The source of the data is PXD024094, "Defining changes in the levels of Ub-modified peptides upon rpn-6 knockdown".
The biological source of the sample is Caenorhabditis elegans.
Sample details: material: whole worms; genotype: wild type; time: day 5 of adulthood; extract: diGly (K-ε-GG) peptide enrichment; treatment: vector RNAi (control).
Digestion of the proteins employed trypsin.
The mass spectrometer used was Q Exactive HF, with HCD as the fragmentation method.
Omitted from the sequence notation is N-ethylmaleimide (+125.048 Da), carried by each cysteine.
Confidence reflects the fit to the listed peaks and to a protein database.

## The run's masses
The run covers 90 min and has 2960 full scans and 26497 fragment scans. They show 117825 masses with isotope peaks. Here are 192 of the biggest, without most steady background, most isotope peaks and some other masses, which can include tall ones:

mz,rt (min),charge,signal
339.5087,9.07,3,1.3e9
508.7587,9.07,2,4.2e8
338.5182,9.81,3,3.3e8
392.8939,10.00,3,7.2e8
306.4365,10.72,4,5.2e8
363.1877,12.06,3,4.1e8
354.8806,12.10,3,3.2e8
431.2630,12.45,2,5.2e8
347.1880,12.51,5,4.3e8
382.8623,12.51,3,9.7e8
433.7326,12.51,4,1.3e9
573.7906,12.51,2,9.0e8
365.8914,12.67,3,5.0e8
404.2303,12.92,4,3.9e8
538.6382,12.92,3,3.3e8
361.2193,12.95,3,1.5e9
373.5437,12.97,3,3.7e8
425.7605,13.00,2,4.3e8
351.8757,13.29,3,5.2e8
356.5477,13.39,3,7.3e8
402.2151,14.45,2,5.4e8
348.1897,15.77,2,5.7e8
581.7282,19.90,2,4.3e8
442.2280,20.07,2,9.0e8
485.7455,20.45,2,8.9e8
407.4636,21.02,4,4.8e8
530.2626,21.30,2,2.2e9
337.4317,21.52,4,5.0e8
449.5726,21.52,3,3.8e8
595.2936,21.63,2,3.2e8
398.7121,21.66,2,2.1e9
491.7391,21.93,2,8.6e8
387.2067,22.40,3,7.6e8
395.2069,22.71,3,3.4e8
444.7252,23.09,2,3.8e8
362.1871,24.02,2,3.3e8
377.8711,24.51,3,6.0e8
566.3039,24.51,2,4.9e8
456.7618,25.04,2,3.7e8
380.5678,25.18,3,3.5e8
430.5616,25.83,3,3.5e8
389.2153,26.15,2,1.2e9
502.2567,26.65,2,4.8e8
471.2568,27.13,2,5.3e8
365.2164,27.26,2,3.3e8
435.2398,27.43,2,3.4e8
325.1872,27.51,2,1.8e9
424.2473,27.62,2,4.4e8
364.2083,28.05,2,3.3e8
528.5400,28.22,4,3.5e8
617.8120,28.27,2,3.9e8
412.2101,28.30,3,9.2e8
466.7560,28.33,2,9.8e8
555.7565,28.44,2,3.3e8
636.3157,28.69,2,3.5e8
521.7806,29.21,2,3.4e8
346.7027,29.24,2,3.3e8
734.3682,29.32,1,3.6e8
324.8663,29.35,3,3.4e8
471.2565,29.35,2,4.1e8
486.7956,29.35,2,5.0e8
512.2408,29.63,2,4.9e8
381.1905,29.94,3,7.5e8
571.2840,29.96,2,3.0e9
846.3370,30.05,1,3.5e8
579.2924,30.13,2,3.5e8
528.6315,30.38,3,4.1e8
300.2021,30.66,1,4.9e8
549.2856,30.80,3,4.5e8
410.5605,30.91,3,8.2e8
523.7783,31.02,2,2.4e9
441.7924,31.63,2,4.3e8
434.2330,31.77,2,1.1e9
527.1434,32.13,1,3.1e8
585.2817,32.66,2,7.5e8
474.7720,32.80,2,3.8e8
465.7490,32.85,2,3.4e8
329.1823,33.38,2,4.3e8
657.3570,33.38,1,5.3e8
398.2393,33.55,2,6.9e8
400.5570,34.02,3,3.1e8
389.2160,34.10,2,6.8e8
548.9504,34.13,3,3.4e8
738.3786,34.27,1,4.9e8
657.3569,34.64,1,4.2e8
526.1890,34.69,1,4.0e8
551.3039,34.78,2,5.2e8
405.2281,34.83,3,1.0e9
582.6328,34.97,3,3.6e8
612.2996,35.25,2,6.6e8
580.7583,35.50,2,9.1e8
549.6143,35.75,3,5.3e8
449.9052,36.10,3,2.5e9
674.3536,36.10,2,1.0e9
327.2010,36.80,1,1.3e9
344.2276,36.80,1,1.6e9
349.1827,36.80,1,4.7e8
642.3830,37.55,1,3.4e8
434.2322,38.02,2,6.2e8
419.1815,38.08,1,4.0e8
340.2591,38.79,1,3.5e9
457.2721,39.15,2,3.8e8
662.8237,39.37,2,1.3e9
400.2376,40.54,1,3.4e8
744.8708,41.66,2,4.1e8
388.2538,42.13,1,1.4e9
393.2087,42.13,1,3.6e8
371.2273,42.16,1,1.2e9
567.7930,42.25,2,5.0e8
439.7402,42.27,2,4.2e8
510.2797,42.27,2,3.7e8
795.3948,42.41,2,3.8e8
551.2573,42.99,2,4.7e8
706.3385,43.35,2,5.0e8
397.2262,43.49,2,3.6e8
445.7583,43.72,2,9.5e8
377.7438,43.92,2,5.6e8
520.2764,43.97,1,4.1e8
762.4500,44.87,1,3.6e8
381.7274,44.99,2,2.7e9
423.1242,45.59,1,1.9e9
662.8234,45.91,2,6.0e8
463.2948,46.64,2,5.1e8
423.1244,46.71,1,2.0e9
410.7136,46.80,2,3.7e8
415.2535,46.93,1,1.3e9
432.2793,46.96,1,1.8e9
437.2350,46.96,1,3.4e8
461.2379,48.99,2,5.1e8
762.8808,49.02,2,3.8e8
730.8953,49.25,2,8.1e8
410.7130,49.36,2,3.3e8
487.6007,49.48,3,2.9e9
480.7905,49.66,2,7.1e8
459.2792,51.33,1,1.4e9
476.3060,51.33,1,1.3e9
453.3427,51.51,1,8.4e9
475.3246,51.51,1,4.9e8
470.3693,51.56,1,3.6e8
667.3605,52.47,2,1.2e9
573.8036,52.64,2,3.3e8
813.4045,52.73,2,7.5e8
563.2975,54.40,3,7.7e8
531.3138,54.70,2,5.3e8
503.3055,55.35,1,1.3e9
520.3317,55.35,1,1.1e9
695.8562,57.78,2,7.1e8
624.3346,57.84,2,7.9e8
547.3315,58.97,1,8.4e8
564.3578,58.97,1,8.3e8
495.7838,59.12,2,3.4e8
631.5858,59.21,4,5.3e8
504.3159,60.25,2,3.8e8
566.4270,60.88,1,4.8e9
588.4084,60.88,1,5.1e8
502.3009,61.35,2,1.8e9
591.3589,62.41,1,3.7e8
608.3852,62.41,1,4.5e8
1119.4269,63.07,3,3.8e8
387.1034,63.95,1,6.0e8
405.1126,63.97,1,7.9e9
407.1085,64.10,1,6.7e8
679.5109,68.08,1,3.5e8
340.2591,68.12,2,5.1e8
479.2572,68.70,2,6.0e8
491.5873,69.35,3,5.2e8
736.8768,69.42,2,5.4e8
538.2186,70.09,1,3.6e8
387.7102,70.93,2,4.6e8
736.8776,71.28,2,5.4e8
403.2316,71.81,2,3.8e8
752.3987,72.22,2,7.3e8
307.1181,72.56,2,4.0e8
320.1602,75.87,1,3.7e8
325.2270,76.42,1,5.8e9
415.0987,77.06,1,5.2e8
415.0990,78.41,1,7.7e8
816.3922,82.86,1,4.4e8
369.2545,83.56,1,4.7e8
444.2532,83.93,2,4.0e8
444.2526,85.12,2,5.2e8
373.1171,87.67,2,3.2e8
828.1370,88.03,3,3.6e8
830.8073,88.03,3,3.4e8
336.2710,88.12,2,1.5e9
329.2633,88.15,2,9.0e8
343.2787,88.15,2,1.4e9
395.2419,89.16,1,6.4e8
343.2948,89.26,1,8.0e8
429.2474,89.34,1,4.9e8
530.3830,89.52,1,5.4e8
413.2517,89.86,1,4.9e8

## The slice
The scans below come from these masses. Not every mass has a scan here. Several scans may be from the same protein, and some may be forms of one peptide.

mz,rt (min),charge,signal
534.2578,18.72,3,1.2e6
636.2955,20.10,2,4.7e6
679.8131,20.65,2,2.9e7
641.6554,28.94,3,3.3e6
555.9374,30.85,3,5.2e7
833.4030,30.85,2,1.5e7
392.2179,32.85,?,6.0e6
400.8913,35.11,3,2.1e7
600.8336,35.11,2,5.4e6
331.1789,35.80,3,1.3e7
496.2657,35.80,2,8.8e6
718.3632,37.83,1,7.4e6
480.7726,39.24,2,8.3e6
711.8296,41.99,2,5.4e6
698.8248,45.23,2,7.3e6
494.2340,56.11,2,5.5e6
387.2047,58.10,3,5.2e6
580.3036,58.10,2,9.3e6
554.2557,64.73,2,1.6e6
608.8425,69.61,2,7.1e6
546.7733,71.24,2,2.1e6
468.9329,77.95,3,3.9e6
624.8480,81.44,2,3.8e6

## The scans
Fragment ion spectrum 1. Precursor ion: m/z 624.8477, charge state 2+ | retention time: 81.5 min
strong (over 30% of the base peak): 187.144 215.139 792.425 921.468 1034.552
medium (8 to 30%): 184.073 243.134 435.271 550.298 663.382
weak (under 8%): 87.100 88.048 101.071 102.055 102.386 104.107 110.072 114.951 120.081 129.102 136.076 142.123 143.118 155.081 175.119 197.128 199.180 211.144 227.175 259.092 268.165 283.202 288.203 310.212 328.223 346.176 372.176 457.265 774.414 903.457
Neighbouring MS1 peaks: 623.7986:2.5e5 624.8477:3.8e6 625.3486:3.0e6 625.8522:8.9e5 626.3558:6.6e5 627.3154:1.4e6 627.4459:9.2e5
Possible sequences: {"TLLEEIDFLR": "near certain"}
Annotated peaks:
| m/z | ion |
|---|---|
| 187.144 | a2 |
| 215.139 | b2 |
| 1034.552 | y8 |
| 921.468 | y7 |
| 792.425 | y6 |
| 663.382 | y5 |
| 243.134 | int(LE) |
| 435.271 | y3 |
| 550.298 | y4 |
| 175.119 | y1 |
| 328.223 | b3 |
| 120.081 | immonium F |
| 903.457 | y7-H2O |
| 372.176 | int(LEE) |
| 199.180 | int(LL-CO) |
| 227.175 | int(LL) |
| 288.203 | y2 |
| 197.128 | b2-H2O |
| 102.055 | immonium E |
| 457.265 | b4 |
| 774.414 | y6-H2O |
| 310.212 | b3-H2O |
| 259.092 | int(EE) |

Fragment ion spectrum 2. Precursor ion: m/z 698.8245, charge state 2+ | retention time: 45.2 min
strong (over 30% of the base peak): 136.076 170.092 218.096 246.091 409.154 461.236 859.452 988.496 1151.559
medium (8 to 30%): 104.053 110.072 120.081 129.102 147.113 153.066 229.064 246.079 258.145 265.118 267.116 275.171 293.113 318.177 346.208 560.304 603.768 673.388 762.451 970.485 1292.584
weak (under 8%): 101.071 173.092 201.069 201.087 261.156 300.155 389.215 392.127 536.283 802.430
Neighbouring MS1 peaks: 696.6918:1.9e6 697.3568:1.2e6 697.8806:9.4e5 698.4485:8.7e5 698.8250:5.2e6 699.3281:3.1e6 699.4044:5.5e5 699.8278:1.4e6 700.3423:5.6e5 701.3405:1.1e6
Possible sequences: {"NMYEGELVDAQK": "near certain"}
Annotated peaks:
| m/z | ion |
|---|---|
| 218.096 | a2 |
| 1151.559 | y10 |
| 859.452 | y8 |
| 246.091 | b2 |
| 136.076 | immonium Y |
| 988.496 | y9 |
| 409.154 | b3 |
| 461.236 | y4 |
| 346.208 | y3 |
| 673.388 | y6 |
| 129.102 | y1-H2O |
| 560.304 | y5 |
| 293.113 | int(YE) |
| 104.053 | immonium M |
| 147.113 | y1 |
| 970.485 | y9-H2O |
| 265.118 | int(YE-CO) |
| 229.064 | b2-NH3 |
| 275.171 | y2 |
| 258.145 | y2-NH3 |
| 802.430 | y7 |
| 101.071 | immonium Q |
| 300.155 | int(GEL) |
| 392.127 | b3-NH3 |

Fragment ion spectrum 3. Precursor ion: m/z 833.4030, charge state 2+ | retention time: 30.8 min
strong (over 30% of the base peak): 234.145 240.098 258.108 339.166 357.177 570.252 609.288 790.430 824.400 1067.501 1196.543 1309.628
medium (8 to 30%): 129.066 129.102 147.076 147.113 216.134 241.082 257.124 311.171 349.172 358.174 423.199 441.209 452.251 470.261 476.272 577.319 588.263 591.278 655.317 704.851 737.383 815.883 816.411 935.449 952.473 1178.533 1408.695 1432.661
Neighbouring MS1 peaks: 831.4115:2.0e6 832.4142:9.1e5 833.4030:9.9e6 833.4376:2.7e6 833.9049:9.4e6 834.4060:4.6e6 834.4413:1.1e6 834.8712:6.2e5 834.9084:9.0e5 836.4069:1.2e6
Possible sequences: {"EQVLEDQSKPYDSK": "near certain"}
Annotated peaks:
| m/z | ion |
|---|---|
| 609.288 | y5 |
| 258.108 | b2 |
| 234.145 | y2 |
| 1309.628 | y11 |
| 339.166 | b3-H2O |
| 357.177 | b3 |
| 240.098 | b2-H2O |
| 1196.543 | y10 |
| 1067.501 | y9 |
| 1408.695 | y12 |
| 704.851 | y12 2+ |
| 129.102 | y1-H2O |
| 655.317 | y11 2+ |
| 1432.661 | b12 |
| 952.473 | y8 |
| 349.172 | y3 |
| 452.251 | b4-H2O |
| 737.383 | y6 |
| 1178.533 | y10-H2O |
| 147.113 | y1 |
| 216.134 | y2-H2O |
| 241.082 | b2-NH3 |
| 591.278 | y5-H2O |
| 935.449 | y8-NH3 |
| 470.261 | b4 |

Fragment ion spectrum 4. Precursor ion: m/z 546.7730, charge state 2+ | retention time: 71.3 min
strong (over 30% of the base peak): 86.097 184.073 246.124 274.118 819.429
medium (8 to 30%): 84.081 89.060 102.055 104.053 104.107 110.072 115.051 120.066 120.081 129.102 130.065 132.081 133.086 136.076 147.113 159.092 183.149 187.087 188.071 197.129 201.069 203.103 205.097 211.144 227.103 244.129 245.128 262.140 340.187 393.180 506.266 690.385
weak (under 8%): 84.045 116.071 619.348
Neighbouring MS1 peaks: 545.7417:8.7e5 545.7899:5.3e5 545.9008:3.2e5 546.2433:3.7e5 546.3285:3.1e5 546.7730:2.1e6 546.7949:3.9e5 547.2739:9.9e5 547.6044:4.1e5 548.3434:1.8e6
Possible sequences: {"SWEALLMDK": "near certain"}
Annotated peaks:
| m/z | ion |
|---|---|
| 86.097 | immonium L/I |
| 246.124 | a2 |
| 274.118 | b2 |
| 819.429 | y7 |
| 104.053 | immonium M |
| 84.081 | immonium K-NH3 |
| 159.092 | immonium W |
| 690.385 | y6 |
| 129.102 | y1-H2O |
| 393.180 | y3 |
| 102.055 | immonium E |
| 262.140 | y2 |
| 506.266 | y4 |
| 244.129 | y2-H2O |
| 147.113 | y1 |
| 84.045 | immonium E-H2O |
| 619.348 | y5 |

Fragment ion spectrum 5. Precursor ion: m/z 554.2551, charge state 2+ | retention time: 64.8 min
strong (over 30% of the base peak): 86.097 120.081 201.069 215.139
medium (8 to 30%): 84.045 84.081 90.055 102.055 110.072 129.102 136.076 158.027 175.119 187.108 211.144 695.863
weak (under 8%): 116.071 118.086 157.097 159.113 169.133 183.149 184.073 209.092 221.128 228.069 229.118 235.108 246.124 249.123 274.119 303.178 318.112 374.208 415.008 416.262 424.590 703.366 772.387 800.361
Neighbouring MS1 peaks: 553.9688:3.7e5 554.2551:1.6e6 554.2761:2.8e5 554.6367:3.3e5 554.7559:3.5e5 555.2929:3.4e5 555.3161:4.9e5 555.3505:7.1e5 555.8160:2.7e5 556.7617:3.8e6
Possible sequences: {"LPIYTDSCA": "likely"}
Annotated peaks:
| m/z | ion |
|---|---|
| 86.097 | immonium L/I |
| 90.055 | y1 |
| 211.144 | b2 |
| 136.076 | immonium Y |
| 318.112 | y2 |
| 183.149 | a2 |
| 374.208 | int(PIY) |
| 772.387 | b7-H2O |
| 703.366 | b6 |

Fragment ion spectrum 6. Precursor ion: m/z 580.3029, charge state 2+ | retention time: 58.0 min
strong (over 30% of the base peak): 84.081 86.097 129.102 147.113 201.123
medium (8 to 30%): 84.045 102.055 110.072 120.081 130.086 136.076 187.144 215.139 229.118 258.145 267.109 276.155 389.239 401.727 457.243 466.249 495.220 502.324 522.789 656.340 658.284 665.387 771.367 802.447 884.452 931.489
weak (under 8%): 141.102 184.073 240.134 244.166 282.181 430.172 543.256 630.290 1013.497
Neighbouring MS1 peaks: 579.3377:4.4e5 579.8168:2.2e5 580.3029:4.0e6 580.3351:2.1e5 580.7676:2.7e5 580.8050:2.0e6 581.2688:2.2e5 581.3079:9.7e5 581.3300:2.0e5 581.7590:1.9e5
Possible sequences: {"DIEHYLLEK": "near certain"}
Annotated peaks:
| m/z | ion |
|---|---|
| 201.123 | a2 |
| 86.097 | immonium L/I |
| 147.113 | y1 |
| 129.102 | y1-H2O |
| 84.081 | immonium K-NH3 |
| 771.367 | b6 |
| 110.072 | immonium H |
| 130.086 | y1-NH3 |
| 229.118 | b2 |
| 665.387 | y5 |
| 658.284 | b5 |
| 931.489 | y7 |
| 802.447 | y6 |
| 258.145 | y2-H2O |
| 401.727 | y6 2+ |
| 102.055 | immonium E |
| 495.220 | b4 |
| 276.155 | y2 |
| 457.243 | y7-H2O 2+ |
| 136.076 | immonium Y |
| 884.452 | b7 |
| 389.239 | y3 |
| 502.324 | y4 |
| 267.109 | int(EH) |
| 84.045 | immonium E-H2O |
| 522.789 | y8 2+ |
| 466.249 | y7 2+ |
| 543.256 | int(IEHY) |
| 430.172 | int(EHY) |
| 630.290 | a5 |
| 1013.497 | b8 |

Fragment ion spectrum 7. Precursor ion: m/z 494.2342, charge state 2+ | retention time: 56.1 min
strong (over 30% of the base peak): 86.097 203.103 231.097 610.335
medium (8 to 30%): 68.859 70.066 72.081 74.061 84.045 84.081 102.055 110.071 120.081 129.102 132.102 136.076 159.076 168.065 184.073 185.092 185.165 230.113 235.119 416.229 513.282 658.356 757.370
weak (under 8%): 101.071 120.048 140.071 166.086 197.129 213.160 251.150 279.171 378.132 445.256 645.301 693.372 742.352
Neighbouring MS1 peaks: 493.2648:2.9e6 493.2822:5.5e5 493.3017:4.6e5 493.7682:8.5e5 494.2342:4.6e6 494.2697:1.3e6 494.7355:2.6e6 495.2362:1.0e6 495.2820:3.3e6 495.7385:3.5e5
Possible sequences: {"TEM(ox)PPHLF": "near certain"}
Annotated peaks:
| m/z | ion |
|---|---|
| 86.097 | immonium L/I |
| 610.335 | y5 |
| 203.103 | a2 |
| 231.097 | b2 |
| 74.061 | a1 |
| 70.066 | immonium P |
| 757.370 | y6 |
| 110.071 | immonium H |
| 120.081 | immonium F |
| 513.282 | y4 |
| 235.119 | int(PH) |
| 102.055 | immonium E |
| 416.229 | y3 |
| 84.045 | immonium E-H2O |
| 251.150 | int(HL) |
| 166.086 | y1 |
| 693.372 | y6-CH4SO |
| 445.256 | int(PPHL) |
| 279.171 | y2 |
| 378.132 | b3 |
| 645.301 | b6-CH4SO |

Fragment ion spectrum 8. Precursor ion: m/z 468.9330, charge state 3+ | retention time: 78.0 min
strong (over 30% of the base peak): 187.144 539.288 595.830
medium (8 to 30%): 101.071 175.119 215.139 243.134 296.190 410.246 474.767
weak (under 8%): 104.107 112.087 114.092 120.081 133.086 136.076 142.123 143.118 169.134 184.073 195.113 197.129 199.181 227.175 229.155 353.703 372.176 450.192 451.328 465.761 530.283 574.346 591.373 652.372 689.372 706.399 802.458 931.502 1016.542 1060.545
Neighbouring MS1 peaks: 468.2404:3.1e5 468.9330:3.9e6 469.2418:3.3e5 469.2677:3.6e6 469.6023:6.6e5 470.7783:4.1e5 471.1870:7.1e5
Against scan 1, this peptide measures about 156.10 Da heavier. The peaks in common include that scan's b2 and y1. Shifted by that mass: that scan's y3 to 591.373 (y4 here), y4 to 706.399 (y5 here).
Possible sequences: {"TLLEEIDFLRR": "near certain"}
Annotated peaks:
| m/z | ion |
|---|---|
| 595.830 | y9 2+ |
| 187.144 | a2 |
| 539.288 | y8 2+ |
| 215.139 | b2 |
| 296.190 | y4 2+ |
| 474.767 | y7 2+ |
| 175.119 | y1 |
| 243.134 | int(LE) |
| 410.246 | y6 2+ |
| 652.372 | y10 2+ |
| 120.081 | immonium F |
| 591.373 | y4 |
| 689.372 | y5-NH3 |
| 530.283 | y8-H2O 2+ |
| 372.176 | int(LEE) |
| 199.181 | int(LL-CO) |
| 931.502 | y7-NH3 |
| 197.129 | b2-H2O |
| 353.703 | y5 2+ |
| 227.175 | int(LL) |
| 706.399 | y5 |
| 802.458 | y6-NH3 |
| 465.761 | y7-H2O 2+ |
| 1060.545 | y8-NH3 |
| 112.087 | immonium R-NH3 |
| 574.346 | y4-NH3 |

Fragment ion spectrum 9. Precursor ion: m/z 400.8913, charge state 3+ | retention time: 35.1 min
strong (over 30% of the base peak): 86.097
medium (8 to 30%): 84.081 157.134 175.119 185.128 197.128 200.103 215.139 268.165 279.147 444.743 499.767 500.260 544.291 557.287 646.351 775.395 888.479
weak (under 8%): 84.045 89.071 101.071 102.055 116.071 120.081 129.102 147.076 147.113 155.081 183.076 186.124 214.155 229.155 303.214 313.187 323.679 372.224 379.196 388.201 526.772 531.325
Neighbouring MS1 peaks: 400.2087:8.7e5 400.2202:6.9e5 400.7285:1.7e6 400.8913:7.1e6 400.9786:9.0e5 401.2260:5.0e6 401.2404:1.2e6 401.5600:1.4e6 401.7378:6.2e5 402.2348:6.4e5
Possible sequences: {"IAQLEDEVKR": "near certain"}
Annotated peaks:
| m/z | ion |
|---|---|
| 86.097 | immonium L/I |
| 500.260 | y8-NH3 2+ |
| 888.479 | y7 |
| 200.103 | int(AQ) |
| 775.395 | y6 |
| 499.767 | y8-H2O 2+ |
| 157.134 | a2 |
| 646.351 | y5 |
| 175.119 | y1 |
| 185.128 | b2 |
| 544.291 | y9 2+ |
| 84.081 | immonium K-NH3 |
| 444.743 | y7 2+ |
| 102.055 | immonium E |
| 84.045 | immonium E-H2O |
| 101.071 | immonium Q |
| 531.325 | y4 |
| 379.196 | y6-H2O 2+ |
| 303.214 | y2 |
| 313.187 | b3 |
| 323.679 | y5 2+ |
| 388.201 | y6 2+ |

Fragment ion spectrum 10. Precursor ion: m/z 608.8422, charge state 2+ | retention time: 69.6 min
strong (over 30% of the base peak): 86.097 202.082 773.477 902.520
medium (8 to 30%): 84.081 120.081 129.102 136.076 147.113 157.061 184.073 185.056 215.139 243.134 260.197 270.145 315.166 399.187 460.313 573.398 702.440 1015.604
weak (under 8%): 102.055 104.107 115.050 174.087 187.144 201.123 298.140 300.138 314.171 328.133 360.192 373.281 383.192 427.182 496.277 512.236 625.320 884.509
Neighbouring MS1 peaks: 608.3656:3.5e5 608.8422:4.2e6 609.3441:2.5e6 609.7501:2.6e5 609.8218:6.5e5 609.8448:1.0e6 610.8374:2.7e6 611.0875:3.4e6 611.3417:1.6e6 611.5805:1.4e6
Possible sequences: {"SNLEAEISLLK": "near certain"}
Annotated peaks:
| m/z | ion |
|---|---|
| 202.082 | b2 |
| 86.097 | immonium L/I |
| 773.477 | y7 |
| 902.520 | y8 |
| 184.073 | b2-H2O |
| 1015.604 | y9 |
| 315.166 | b3 |
| 460.313 | y4 |
| 702.440 | y6 |
| 185.056 | b2-NH3 |
| 84.081 | immonium K-NH3 |
| 129.102 | y1-H2O |
| 215.139 | int(LE-CO) |
| 243.134 | int(LE) |
| 573.398 | y5 |
| 147.113 | y1 |
| 260.197 | y2 |
| 174.087 | a2 |
| 884.509 | y8-H2O |
| 373.281 | y3 |
| 201.123 | int(IS) |
| 102.055 | immonium E |
| 427.182 | b4-NH3 |
| 298.140 | b3-NH3 |
| 314.171 | int(LEA) |

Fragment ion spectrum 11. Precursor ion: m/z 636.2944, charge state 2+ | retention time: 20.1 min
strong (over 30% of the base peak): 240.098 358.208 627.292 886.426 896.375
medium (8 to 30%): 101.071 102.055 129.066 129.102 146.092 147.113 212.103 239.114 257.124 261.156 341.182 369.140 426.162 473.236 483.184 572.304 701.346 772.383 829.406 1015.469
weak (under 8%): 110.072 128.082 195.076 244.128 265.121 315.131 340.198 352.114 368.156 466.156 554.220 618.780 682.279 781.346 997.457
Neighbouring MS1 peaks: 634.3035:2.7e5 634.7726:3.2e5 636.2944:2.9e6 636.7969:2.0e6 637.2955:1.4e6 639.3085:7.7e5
Possible sequences: {"QQEGGAEVDPNK": "near certain"}
Annotated peaks:
| m/z | ion |
|---|---|
| 358.208 | y3 |
| 627.292 | precursor-H2O 2+ |
| 240.098 | b2-NH3 |
| 896.375 | b9-H2O |
| 886.426 | y9 |
| 212.103 | int(PN) |
| 1015.469 | y10 |
| 473.236 | y4 |
| 483.184 | b5-NH3 |
| 129.102 | y1-H2O |
| 701.346 | y6 |
| 129.066 | int(GA) |
| 572.304 | y5 |
| 261.156 | y2 |
| 829.406 | y8 |
| 239.114 | b2-H2O |
| 257.124 | b2 |
| 772.383 | y7 |
| 369.140 | b3-NH3 |
| 426.162 | b4-NH3 |
| 341.182 | y3-NH3 |
| 147.113 | y1 |
| 101.071 | a1 |
| 102.055 | immonium E |
| 554.220 | b6-NH3 |
| 368.156 | b3-H2O |
| 682.279 | b7-H2O |
| 997.457 | y10-H2O |
| 340.198 | y3-H2O |
| 315.131 | int(QEG) |
| 244.128 | y2-NH3 |
| 781.346 | b8-H2O |

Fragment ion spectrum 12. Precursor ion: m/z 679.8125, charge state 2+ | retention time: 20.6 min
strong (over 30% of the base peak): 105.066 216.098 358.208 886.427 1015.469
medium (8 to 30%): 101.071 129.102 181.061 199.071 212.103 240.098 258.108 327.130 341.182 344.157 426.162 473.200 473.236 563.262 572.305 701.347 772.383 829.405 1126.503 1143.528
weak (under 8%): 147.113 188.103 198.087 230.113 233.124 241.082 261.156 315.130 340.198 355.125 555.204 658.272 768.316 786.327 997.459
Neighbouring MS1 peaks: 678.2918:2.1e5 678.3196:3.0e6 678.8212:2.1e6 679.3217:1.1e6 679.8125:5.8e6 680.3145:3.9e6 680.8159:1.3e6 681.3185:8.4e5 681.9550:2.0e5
Against scan 11, the neutral mass is about 87.04 Da heavier. Recurring here: scan 11's y3, y4, y5, y6, y7, y8, y9 and y10. Shifted by that mass: scan 11's b2 to 344.157 (b3 here).
Possible sequences: {"SQQEGGAEVDPNK": "near certain"}
Annotated peaks:
| m/z | ion |
|---|---|
| 358.208 | y3 |
| 216.098 | b2 |
| 886.427 | y9 |
| 1015.469 | y10 |
| 473.236 | y4 |
| 1126.503 | y11-NH3 |
| 1143.528 | y11 |
| 101.071 | immonium Q |
| 563.262 | y11-H2O 2+ |
| 344.157 | b3 |
| 258.108 | int(QE) |
| 129.102 | y1-H2O |
| 829.405 | y8 |
| 701.347 | y6 |
| 199.071 | b2-NH3 |
| 572.305 | y5 |
| 327.130 | b3-NH3 |
| 473.200 | b4 |
| 240.098 | int(QE-H2O) |
| 212.103 | int(PN) |
| 772.383 | y7 |
| 341.182 | y3-NH3 |
| 261.156 | y2 |
| 230.113 | int(QE-CO) |
| 997.459 | y10-H2O |
| 315.130 | int(QEG) |
| 147.113 | y1 |
| 198.087 | b2-H2O |
| 188.103 | a2 |
| 340.198 | y3-H2O |

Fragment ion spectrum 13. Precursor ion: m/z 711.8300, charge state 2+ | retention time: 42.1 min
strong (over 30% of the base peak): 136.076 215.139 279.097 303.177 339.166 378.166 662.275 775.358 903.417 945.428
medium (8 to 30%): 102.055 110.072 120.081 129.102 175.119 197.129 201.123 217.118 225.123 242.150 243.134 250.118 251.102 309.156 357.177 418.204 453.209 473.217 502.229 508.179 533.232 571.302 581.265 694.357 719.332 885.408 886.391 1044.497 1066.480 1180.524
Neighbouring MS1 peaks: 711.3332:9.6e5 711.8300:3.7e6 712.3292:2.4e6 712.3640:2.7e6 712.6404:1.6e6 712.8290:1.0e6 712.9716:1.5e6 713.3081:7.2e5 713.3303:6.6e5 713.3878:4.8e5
Possible sequences: {"ELNYQLEDDQR": "near certain"}
Annotated peaks:
| m/z | ion |
|---|---|
| 775.358 | y6 |
| 339.166 | b3-H2O |
| 303.177 | y2 |
| 215.139 | a2 |
| 136.076 | immonium Y |
| 662.275 | y5 |
| 903.417 | y7 |
| 1066.480 | y8 |
| 243.134 | b2 |
| 1180.524 | y9 |
| 225.123 | b2-H2O |
| 357.177 | b3 |
| 533.232 | y4 |
| 886.391 | y7-NH3 |
| 175.119 | y1 |
| 502.229 | b4-H2O |
| 102.055 | a1 |
| 418.204 | y3 |
| 242.150 | int(QL) |
| 885.408 | y7-H2O |

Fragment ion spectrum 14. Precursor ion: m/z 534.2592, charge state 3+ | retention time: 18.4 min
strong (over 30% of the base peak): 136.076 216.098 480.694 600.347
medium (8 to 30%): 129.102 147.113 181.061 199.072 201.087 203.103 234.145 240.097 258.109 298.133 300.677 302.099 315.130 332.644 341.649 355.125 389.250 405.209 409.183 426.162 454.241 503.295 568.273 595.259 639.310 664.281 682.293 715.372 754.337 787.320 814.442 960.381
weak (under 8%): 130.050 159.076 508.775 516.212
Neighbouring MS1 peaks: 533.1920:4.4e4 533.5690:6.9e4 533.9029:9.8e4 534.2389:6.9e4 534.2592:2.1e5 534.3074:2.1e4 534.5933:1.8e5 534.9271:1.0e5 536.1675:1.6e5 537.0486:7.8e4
Compared with scan 12, the neutral mass is about 242.15 Da heavier. Recurring here: that scan's b2 and y1. Shifted by that mass: that scan's y2 to 503.295 (y3 here), y3 to 600.347 (y4 here), y4 to 715.372 (y5 here), y5 to 814.442 (y6 here).
Possible sequences: {"SQQEGGAEVDPNK(gg)K": "near certain"}
Annotated peaks:
| m/z | ion |
|---|---|
| 600.347 | y4 |
| 216.098 | b2 |
| 715.372 | y5 |
| 300.677 | y4 2+ |
| 129.102 | y1-H2O |
| 814.442 | y6 |
| 147.113 | y1 |
| 787.320 | b8 |
| 389.250 | y2 |
| 503.295 | y3 |
| 240.097 | int(GAE-H2O) |
| 258.109 | int(GAE) |
| 315.130 | int(QEG) |
| 454.241 | int(PNK(gg)) |
| 199.072 | b2-NH3 |

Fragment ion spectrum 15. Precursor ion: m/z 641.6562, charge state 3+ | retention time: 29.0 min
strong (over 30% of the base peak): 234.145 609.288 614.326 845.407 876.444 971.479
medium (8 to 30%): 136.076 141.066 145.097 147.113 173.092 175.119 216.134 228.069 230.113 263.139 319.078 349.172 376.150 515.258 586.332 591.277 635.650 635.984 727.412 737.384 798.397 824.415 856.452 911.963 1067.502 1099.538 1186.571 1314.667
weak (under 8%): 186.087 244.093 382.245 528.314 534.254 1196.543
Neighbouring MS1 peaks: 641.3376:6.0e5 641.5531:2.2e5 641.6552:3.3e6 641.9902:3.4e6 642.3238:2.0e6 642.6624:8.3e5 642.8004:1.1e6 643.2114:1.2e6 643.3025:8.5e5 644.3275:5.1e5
Relative to scan 3, this peptide measures about 257.16 Da heavier. Recurring here: that scan's y1, y2, y3, y5, y6, y9 and y10. Moved by the same mass: scan 3's b2 to 515.258 (b4 here), b3 to 614.326 (b5 here), b4 to 727.412 (b6 here).
Possible sequences: {"TREQVLEDQSKPYDSK": "near certain"}
Annotated peaks:
| m/z | ion |
|---|---|
| 234.145 | y2 |
| 609.288 | y5 |
| 614.326 | b5 |
| 845.407 | b14 2+ |
| 971.479 | b8 |
| 727.412 | b6 |
| 216.134 | y2-H2O |
| 856.452 | b7 |
| 147.113 | y1 |
| 515.258 | b4 |
| 376.150 | int(PYD) |
| 1186.571 | b10 |
| 824.415 | y7 |
| 635.984 | precursor-NH3 3+ |
| 1099.538 | b9 |
| 635.650 | precursor-H2O 3+ |
| 591.277 | y5-H2O |
| 1314.667 | b11 |
| 136.076 | immonium Y |
| 586.332 | a5 |
| 1067.502 | y9 |
| 737.384 | y6 |
| 349.172 | y3 |
| 534.254 | y9 2+ |
| 244.093 | int(DQ) |
| 1196.543 | y10 |

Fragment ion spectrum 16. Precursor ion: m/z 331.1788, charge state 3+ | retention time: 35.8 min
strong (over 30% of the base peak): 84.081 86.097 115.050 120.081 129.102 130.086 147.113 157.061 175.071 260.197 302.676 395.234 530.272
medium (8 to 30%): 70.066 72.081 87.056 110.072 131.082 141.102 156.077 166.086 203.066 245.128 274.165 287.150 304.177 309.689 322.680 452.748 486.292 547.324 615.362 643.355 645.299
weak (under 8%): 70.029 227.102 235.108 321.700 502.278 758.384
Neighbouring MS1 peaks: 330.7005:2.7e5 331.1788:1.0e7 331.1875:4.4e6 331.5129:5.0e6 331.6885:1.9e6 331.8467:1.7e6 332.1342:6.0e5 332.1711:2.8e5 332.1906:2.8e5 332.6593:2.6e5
Possible sequences: {"SDFRPELK": "near certain"}
Annotated peaks:
| m/z | ion |
|---|---|
| 84.081 | immonium K-NH3 |
| 129.102 | y1-H2O |
| 147.113 | y1 |
| 86.097 | immonium L/I |
| 395.234 | y6 2+ |
| 130.086 | y1-NH3 |
| 530.272 | int(FRPE) |
| 120.081 | immonium F |
| 260.197 | y2 |
| 175.071 | a2 |
| 452.748 | y7 2+ |
| 203.066 | b2 |
| 70.066 | immonium P |
| 486.292 | y4 |
| 321.700 | y5 2+ |

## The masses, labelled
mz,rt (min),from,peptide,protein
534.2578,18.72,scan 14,SQQEGGAEVDPNK(gg)K,unc-54
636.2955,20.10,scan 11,QQEGGAEVDPNK,unc-54
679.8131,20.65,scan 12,SQQEGGAEVDPNK,unc-54
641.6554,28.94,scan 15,TREQVLEDQSKPYDSK,unc-54
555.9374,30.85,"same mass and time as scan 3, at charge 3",EQVLEDQSKPYDSK,unc-54
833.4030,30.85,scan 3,EQVLEDQSKPYDSK,unc-54
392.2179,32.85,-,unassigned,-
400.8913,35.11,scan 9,IAQLEDEVKR,ifa-1
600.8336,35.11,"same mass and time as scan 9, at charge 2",IAQLEDEVKR,ifa-1
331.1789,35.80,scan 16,SDFRPELK,unc-54
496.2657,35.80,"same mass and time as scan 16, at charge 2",SDFRPELK,unc-54
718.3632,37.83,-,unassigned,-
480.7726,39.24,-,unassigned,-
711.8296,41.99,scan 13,ELNYQLEDDQR,ifa-1
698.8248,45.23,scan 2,NMYEGELVDAQK,ifa-1
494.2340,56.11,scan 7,TEM(ox)PPHLF,unc-54 (or a close relative)
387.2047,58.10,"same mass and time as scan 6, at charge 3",DIEHYLLEK,unc-54 (or a close relative)
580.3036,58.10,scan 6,DIEHYLLEK,unc-54 (or a close relative)
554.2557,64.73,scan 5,LPIYTDSCA (uncertain),"unc-54, if the peptide is right"
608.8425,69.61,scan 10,SNLEAEISLLK,ifa-1
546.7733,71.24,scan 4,SWEALLMDK,DUF19 domain-containing protein (Q93778)
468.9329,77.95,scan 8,TLLEEIDFLRR,ifa-1
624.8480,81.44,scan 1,TLLEEIDFLR,ifa-1

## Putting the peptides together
- Scans 1, 2, 8, 9, 10 and 13: 6 peptides of Intermediate filament protein ifa-1 (ifa-1, P90901). These scans cover residues 117-128, 180-190, 193-202, 237-247 and 357-367 of its 575 residues.
- Scans 3, 6, 7, 11, 12, 14, 15 and 16: 8 peptides of Myosin-4 (unc-54, P02566). These scans cover residues 15-30, 144-151, 197-210, 260-268 and 289-296 of its 1963 residues. 2 of the peptides could also come from a close relative. Scan 5 may belong here too.